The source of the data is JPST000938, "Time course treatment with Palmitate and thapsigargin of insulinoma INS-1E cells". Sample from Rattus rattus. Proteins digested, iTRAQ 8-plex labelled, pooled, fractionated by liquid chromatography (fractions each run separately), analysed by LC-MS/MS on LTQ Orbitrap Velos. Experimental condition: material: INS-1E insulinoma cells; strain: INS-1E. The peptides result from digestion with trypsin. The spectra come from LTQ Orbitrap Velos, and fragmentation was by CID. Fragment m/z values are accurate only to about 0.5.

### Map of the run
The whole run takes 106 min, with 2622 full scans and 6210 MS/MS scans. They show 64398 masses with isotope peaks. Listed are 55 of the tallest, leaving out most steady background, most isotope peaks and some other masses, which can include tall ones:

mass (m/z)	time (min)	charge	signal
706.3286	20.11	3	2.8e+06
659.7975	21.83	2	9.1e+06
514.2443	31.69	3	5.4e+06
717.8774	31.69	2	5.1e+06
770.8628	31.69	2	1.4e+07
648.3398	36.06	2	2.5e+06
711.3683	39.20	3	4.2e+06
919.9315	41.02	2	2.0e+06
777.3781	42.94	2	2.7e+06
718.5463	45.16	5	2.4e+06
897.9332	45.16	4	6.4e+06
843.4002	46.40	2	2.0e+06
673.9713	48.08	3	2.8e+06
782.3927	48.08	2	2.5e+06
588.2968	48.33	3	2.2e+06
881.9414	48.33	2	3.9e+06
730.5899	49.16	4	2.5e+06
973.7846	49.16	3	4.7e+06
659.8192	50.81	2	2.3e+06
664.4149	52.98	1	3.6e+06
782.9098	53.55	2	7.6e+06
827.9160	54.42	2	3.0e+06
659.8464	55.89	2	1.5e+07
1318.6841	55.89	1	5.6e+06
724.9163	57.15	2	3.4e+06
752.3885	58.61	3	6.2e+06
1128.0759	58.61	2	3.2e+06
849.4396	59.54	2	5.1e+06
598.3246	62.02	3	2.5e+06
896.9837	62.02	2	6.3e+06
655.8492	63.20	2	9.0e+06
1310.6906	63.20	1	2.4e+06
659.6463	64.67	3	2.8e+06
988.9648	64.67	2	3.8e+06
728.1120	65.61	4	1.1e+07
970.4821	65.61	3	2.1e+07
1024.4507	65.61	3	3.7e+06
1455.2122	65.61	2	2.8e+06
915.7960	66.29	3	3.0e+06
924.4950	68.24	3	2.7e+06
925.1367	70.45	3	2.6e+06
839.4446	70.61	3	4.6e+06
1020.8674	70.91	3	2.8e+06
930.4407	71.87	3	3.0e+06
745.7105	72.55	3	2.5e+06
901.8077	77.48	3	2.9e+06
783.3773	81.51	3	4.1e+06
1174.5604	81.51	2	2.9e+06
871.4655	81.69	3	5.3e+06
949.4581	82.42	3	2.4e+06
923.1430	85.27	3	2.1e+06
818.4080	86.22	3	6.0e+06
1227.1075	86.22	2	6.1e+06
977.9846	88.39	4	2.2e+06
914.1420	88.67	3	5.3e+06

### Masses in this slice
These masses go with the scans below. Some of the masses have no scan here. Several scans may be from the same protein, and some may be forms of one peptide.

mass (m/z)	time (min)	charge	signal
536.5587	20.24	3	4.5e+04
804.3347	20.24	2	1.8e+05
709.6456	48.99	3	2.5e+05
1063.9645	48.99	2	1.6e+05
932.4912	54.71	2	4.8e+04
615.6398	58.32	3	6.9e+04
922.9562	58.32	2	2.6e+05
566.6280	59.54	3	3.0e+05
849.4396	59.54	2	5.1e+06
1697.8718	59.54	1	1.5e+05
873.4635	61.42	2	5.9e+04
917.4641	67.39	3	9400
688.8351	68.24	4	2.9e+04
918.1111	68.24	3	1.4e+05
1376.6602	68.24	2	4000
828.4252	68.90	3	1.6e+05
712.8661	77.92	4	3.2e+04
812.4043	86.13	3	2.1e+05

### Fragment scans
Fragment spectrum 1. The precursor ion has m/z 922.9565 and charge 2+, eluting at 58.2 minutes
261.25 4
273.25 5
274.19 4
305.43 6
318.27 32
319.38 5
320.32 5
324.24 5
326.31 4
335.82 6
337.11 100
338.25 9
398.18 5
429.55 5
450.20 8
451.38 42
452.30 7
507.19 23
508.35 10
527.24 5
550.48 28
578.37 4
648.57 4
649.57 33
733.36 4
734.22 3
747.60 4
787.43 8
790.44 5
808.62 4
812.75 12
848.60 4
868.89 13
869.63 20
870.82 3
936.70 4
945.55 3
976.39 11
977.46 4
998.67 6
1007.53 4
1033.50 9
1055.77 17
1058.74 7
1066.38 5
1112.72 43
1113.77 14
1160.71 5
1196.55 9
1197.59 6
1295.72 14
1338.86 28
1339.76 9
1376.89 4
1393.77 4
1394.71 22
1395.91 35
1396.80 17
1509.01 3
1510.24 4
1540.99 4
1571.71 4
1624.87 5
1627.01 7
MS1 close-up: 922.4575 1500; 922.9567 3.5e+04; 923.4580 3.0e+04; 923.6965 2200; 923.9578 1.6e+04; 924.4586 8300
Match: (+42.01)-M(+15.99)M(+15.99)LGPEGGEGYVVK(+304.21)
Conf.: confident, 99%
Identified fragments: 451.38 = y1; 550.48 = y2; 649.57 = y3; 812.75 = y4; 869.63 = y5; 998.67 = y6; 1055.77 = y7; 1112.72 = y8; 1338.86 = y10; 1395.91 = y11; 1509.01 = y12; 337.11 = b2; 450.20 = b3; 507.19 = b4; 733.36 = b6; 790.44 = b7; 976.39 = b9; 1033.50 = b10; 1196.55 = b11; 1295.72 = b12; 1394.71 = b13; 452.30 = y1 isotope; 508.35 = b4 isotope; 870.82 = y5 isotope; 977.46 = b9 isotope; 1113.77 = y8 isotope; 1197.59 = b11 isotope; 1339.76 = y10 isotope; 1396.80 = y11 isotope

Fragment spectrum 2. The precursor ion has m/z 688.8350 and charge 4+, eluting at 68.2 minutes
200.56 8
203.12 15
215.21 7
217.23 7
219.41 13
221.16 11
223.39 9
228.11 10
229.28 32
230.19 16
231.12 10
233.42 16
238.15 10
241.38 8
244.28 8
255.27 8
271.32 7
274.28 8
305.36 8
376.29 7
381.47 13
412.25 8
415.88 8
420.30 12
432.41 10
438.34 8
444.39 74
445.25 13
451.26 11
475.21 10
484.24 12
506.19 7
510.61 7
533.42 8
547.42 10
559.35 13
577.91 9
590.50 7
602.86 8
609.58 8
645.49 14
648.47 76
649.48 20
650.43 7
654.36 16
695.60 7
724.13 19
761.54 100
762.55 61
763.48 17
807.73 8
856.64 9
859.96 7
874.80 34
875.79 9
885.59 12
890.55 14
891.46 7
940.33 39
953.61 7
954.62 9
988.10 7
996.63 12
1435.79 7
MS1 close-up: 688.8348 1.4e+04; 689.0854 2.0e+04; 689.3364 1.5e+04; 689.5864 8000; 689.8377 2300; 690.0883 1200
Match: (+304.21)-DIDLIC(+57.02)SNALEYNPDRDPGDR
Conf.: confident, 99%
Identified fragments: 444.39 = y4; 559.35 = y5; 415.88 = y7^2; 602.86 = y10^2; 724.13 = y12^2; 859.96 = y15^2; 940.33 = y16^2; 996.63 = y17^2; 420.30 = b1; 533.42 = b2; 648.47 = b3; 761.54 = b4; 381.47 = b4^2; 874.80 = b5; 856.64 = b5-H2O or b12^2; 445.25 = y4 isotope; 649.48 = b3 isotope; 762.55 = b4 isotope; 875.79 = b5 isotope

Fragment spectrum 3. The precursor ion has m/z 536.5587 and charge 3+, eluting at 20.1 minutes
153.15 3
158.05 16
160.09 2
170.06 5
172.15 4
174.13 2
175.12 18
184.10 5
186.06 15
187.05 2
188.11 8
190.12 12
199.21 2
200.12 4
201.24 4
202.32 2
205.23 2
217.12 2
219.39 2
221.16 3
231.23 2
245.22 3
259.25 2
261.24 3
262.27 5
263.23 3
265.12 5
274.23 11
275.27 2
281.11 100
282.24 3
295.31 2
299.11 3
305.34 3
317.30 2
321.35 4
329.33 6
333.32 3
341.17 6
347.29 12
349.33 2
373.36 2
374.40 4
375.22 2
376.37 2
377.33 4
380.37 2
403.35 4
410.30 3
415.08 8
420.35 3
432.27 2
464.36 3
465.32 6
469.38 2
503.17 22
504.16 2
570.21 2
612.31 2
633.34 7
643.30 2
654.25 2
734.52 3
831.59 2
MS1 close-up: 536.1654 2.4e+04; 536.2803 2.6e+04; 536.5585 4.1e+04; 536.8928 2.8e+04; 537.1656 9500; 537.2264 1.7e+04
Match: (+304.21)-C(+57.02)M(+15.99)M(+15.99)DTDDEVR
Conf.: probable, 90%
Identified fragments: 175.12 = y1; 274.23 = y2; 403.35 = y3; 633.34 = y5; 734.52 = y6; 465.32 = b1; 158.05 = y1-NH3

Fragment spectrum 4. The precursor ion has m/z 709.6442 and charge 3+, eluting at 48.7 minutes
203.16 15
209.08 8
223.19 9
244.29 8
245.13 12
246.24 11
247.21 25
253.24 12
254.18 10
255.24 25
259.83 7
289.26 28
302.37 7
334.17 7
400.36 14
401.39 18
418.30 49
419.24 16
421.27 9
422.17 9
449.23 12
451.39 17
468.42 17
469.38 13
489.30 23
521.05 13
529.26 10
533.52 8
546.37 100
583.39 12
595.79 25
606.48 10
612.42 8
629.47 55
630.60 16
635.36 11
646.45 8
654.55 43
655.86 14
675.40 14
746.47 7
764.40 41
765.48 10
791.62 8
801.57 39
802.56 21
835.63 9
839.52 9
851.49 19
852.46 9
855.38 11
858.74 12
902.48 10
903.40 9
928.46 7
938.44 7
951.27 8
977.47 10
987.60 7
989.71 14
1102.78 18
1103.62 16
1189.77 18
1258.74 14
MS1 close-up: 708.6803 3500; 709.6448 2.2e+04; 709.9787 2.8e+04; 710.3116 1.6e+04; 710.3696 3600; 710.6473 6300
Match: (+304.21)-YDAFGEDSSSAM(+15.99)GAENR
Conf.: confident, 99%
Identified fragments: 289.26 = y2; 418.30 = y3; 489.30 = y4; 546.37 = y5; 764.40 = y7; 851.49 = y8; 938.44 = y9; 635.36 = y12^2; 468.42 = b1; 583.39 = b2; 654.55 = b3; 801.57 = b4; 987.60 = b6; 1189.77 = b8; 791.62 = b12^2; 855.38 = b14^2; 675.40 = y6-H2O; 746.47 = y7-H2O; 419.24 = y3 isotope; 765.48 = y7 isotope; 802.56 = b4 isotope; 852.46 = y8 isotope

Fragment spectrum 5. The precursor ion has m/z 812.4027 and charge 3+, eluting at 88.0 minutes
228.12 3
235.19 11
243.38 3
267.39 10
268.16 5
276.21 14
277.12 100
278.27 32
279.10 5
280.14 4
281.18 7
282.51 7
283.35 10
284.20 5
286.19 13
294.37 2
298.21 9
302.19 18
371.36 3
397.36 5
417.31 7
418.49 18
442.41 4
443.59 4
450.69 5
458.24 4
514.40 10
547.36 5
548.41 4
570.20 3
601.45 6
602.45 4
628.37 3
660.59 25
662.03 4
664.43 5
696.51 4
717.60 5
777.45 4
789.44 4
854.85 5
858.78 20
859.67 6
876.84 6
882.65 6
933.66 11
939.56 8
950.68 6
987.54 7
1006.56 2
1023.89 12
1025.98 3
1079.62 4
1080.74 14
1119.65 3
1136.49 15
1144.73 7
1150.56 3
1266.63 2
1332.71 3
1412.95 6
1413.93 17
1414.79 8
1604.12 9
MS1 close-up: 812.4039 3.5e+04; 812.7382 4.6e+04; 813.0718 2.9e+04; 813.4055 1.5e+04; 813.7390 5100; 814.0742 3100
Match: (+304.21)-IEIESFFEGEDFSET(-18.01)LTR
Conf.: unlikely, 30%
Close rivals: (+304.21)-IEIESFFEGEDFSE(-18.01)TLTR (unlikely, 15%); (+304.21)-IEIESFFEGEDFSETLT(-18.01)R (unlikely, 15%); (+304.21)-IEIESFFEGEDFS(-18.01)ETLTR (unlikely, 15%)
Identified fragments (top candidate): 276.21 = y2; 601.45 = y5; 950.68 = y8; 1079.62 = y9; 1136.49 = y10; 1412.95 = y12; 418.49 = b1; 547.36 = b2; 660.59 = b3; 789.44 = b4; 1080.74 = b16^2; 371.36 = y3-H2O; 933.66 = y8-NH3; 1119.65 = y10-NH3; 858.78 = b5-H2O; 1023.89 = b6 or b15^2; 859.67 = b5-H2O isotope

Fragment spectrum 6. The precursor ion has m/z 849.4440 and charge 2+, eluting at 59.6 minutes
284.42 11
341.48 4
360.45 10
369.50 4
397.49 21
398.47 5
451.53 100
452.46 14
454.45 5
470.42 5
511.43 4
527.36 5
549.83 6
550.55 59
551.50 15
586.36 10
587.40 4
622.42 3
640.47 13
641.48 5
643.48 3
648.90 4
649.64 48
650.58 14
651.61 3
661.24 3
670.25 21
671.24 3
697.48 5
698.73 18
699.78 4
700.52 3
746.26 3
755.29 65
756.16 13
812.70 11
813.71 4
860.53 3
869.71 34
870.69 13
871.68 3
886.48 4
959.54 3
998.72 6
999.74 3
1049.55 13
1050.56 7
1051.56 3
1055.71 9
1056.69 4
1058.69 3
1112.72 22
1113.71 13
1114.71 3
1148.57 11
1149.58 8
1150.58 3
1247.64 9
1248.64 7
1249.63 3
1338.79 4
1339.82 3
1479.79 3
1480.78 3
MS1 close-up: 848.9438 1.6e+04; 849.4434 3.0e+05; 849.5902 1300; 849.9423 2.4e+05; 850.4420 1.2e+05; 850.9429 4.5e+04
Relative to scan 1, this peptide measures about 147.03 Da lighter. Shared peaks include that scan's y2, y3, y4, y5, y6, y7, y8 and y10. Shifted by that mass: scan 1's b4 to 360.45 (b3 here), b6 to 586.36 (b5 here), b7 to 643.48 (b6 here), b10 to 886.48 (b9 here), b11 to 1049.55 (b10 here).
Match: (+42.01)-M(+15.99)LGPEGGEGYVVK(+304.21)
Conf.: probable, 90%
Identified fragments: 451.53 = y1; 550.55 = y2; 649.64 = y3; 812.70 = y4; 869.71 = y5; 998.72 = y6; 1055.71 = y7; 1112.72 = y8; 1338.79 = y10; 670.25 = y10^2; 698.73 = y11^2; 755.29 = y12^2; 360.45 = b3; 586.36 = b5; 643.48 = b6; 700.52 = b7; 886.48 = b9; 1049.55 = b10; 1148.57 = b11; 1247.64 = b12; 452.46 = y1 isotope; 551.50 = y2 isotope; 587.40 = b5 isotope; 650.58 = y3 isotope; 813.71 = y4 isotope; 870.69 = y5 isotope; 999.74 = y6 isotope; 1050.56 = b10 isotope; 1056.69 = y7 isotope; 1113.71 = y8 isotope; 1149.58 = b11 isotope; 1248.64 = b12 isotope; 1339.82 = y10 isotope

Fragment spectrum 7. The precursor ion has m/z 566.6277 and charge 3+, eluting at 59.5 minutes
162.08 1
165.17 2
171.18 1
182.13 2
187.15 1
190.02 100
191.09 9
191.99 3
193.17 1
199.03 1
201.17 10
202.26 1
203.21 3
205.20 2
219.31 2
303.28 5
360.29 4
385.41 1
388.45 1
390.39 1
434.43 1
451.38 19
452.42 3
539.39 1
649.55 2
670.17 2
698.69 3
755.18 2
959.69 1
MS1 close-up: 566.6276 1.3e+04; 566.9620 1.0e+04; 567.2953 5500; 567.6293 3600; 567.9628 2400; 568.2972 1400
The same neutral mass as scan 6, in a different charge state and at about the same time. Shared peaks include that scan's b3, y1, y11^2 and y12^2.
Match: (+42.01)-M(+15.99)LGPEGGEGYVVK(+304.21)
Conf.: probable, 90%
Identified fragments: 451.38 = y1; 698.69 = y11^2; 755.18 = y12^2; 190.02 = b1; 303.28 = b2; 360.29 = b3; 452.42 = y1 isotope

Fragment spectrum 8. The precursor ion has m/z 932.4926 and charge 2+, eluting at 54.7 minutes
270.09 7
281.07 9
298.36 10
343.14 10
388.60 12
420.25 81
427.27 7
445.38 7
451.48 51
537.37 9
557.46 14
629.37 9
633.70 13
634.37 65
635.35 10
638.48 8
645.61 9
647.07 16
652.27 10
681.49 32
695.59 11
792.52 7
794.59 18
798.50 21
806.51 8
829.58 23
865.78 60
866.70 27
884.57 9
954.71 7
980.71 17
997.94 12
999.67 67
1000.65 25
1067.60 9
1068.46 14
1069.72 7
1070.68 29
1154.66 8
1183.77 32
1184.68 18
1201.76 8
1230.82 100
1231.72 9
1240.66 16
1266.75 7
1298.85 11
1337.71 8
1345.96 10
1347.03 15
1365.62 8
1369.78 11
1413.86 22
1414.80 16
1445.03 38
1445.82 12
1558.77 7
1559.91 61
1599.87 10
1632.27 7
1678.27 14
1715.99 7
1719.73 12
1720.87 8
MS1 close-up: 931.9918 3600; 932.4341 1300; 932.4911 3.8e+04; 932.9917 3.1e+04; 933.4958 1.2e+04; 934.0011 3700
Match: (+304.21)-DVDYSDALTEK(+304.21)
Conf.: confident, 99%
Identified fragments: 451.48 = y1; 681.49 = y3; 794.59 = y4; 865.78 = y5; 980.71 = y6; 1067.60 = y7; 1230.82 = y8; 1345.96 = y9; 1445.03 = y10; 420.25 = b1; 634.37 = b3; 884.57 = b5; 999.67 = b6; 1070.68 = b7; 1183.77 = b8; 1413.86 = b10; 1266.75 = b9-H2O; 635.35 = b3 isotope; 866.70 = y5 isotope; 1000.65 = b6 isotope; 1184.68 = b8 isotope; 1231.72 = y8 isotope; 1414.80 = b10 isotope

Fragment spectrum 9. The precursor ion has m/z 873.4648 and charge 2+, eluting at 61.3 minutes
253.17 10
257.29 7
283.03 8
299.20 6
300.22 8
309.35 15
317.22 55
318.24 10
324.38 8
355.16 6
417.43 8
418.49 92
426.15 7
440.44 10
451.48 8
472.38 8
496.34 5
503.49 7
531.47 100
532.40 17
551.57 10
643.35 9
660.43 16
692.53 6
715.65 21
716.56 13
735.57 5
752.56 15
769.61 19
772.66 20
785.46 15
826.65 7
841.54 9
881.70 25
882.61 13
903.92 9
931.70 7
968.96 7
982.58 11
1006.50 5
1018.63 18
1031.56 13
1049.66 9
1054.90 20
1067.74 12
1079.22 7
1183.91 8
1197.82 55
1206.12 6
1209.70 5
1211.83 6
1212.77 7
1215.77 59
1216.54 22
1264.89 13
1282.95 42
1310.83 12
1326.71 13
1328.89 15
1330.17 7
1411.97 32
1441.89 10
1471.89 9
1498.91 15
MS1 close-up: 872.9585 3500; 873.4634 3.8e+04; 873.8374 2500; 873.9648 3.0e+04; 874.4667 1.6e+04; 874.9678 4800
Match: (+304.21)-LLPSGPGQEVESQT
Conf.: confident, 99%
Identified fragments: 692.53 = y6; 1031.56 = y10; 1215.77 = y12; 1328.89 = y13; 418.49 = b1; 531.47 = b2; 715.65 = b4; 772.66 = b5; 1054.90 = b8; 1183.91 = b9; 1282.95 = b10; 1411.97 = b11; 1498.91 = b12; 1310.83 = y13-H2O; 1264.89 = b10-H2O; 503.49 = a2; 532.40 = b2 isotope; 716.56 = b4 isotope

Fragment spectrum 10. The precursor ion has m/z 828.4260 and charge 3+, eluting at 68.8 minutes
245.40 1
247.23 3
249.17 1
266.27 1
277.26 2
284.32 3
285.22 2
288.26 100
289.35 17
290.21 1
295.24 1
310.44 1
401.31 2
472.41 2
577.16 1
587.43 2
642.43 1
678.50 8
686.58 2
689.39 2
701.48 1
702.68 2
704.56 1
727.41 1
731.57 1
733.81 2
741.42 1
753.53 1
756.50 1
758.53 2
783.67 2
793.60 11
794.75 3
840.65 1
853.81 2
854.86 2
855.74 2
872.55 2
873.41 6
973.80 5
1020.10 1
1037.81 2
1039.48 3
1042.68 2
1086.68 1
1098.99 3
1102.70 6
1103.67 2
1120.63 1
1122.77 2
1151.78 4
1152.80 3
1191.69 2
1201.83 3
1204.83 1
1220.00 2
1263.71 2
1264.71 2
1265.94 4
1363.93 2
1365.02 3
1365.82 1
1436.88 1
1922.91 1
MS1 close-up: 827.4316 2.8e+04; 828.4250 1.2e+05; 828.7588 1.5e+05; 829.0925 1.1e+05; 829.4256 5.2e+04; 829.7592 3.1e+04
Match: (+304.21)-MLLDPM(+31.99)GGIVM(+15.99)TNDGNAILR
Conf.: likely, 65%
Close rivals: (+304.21)-M(+31.99)LLDPMGGIVM(+15.99)TNDGNAILR (unlikely, 20%)
Identified fragments (top candidate): 288.26 = y2; 401.31 = y3; 758.53 = y7; 973.80 = y9; 1220.00 = y11; 1151.78 = b8; 1098.99 = b18^2; 1102.70 = y10-H2O; 1201.83 = y11-H2O; 686.58 = y13-H2O^2; 1103.67 = y10-H2O isotope; 1152.80 = b8 isotope

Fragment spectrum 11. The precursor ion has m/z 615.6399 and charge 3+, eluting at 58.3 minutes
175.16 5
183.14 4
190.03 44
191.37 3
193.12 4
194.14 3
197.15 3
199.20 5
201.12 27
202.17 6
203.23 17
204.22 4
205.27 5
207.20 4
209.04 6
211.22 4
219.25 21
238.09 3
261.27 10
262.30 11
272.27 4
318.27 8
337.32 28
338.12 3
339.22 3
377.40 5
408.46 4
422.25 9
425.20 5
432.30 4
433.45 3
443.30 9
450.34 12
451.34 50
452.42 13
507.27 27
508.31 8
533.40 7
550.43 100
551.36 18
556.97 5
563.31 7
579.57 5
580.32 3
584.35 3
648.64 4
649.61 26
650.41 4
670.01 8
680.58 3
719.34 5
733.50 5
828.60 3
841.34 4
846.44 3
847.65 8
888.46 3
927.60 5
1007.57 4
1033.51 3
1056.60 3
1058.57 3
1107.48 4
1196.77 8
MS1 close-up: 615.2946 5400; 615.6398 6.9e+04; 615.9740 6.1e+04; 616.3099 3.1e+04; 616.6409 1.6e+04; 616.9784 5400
The same neutral mass as scan 1, in a different charge state and at about the same time. The peaks in common include scan 1's b3, b4, b6, b10, b11, y1, y2 and y3.
Match: (+42.01)-M(+15.99)M(+15.99)LGPEGGEGYVVK(+304.21)
Conf.: confident, 99%
Identified fragments: 451.34 = y1; 550.43 = y2; 649.61 = y3; 556.97 = y8^2; 670.01 = y10^2; 828.60 = y13^2; 190.03 = b1; 337.32 = b2; 450.34 = b3; 507.27 = b4; 733.50 = b6; 847.65 = b8; 1033.51 = b10; 1196.77 = b11; 648.64 = b12^2; 432.30 = b3-H2O; 422.25 = a3; 452.42 = y1 isotope; 508.31 = b4 isotope; 551.36 = y2 isotope

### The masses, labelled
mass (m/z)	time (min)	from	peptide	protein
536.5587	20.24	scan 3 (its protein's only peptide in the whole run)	(+304.21)-C(+57.02)M(+15.99)M(+15.99)DTDDEVR	Copg2 (rests on one peptide)
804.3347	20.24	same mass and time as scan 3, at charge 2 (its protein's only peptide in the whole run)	(+304.21)-C(+57.02)M(+15.99)M(+15.99)DTDDEVR	Copg2 (rests on one peptide)
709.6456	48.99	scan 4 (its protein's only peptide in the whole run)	(+304.21)-YDAFGEDSSSAM(+15.99)GAENR	Nop58 (rests on one peptide)
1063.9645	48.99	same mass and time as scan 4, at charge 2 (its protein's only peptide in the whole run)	(+304.21)-YDAFGEDSSSAM(+15.99)GAENR	Nop58 (rests on one peptide)
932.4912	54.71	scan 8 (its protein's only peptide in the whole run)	(+304.21)-DVDYSDALTEK(+304.21)	Smarca2 (rests on one peptide)
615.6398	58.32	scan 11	(+42.01)-M(+15.99)M(+15.99)LGPEGGEGYVVK(+304.21)	Hnrnpf
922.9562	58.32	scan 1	(+42.01)-M(+15.99)M(+15.99)LGPEGGEGYVVK(+304.21)	Hnrnpf
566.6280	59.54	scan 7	(+42.01)-M(+15.99)LGPEGGEGYVVK(+304.21)	Hnrnpf
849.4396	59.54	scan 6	(+42.01)-M(+15.99)LGPEGGEGYVVK(+304.21)	Hnrnpf
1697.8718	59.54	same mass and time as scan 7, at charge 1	(+42.01)-M(+15.99)LGPEGGEGYVVK(+304.21)	Hnrnpf
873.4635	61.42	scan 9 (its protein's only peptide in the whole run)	(+304.21)-LLPSGPGQEVESQT	Asmtl (rests on one peptide)
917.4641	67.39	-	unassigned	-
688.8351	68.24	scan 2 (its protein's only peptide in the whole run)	(+304.21)-DIDLIC(+57.02)SNALEYNPDRDPGDR	Atad2 (rests on one peptide)
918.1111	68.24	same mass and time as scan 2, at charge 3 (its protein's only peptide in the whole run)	(+304.21)-DIDLIC(+57.02)SNALEYNPDRDPGDR	Atad2 (rests on one peptide)
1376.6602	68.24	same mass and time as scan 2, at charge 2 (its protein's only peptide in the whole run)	(+304.21)-DIDLIC(+57.02)SNALEYNPDRDPGDR	Atad2 (rests on one peptide)
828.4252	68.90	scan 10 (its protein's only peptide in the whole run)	(+304.21)-MLLDPM(+31.99)GGIVM(+15.99)TNDGNAILR (site uncertain)	Cct3 (rests on one peptide)
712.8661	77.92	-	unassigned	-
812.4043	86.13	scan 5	(+304.21)-IEIESFFEGEDFSET(-18.01)LTR (only a guess)	Hspa5, if the peptide is right

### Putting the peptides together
- Scans 1, 6, 7 and 11: 2 peptides of Heterogeneous nuclear ribonucleoprotein F (Hnrnpf, Q794E4, Rattus norvegicus). These scans cover residues 1-14 of its 415 residues.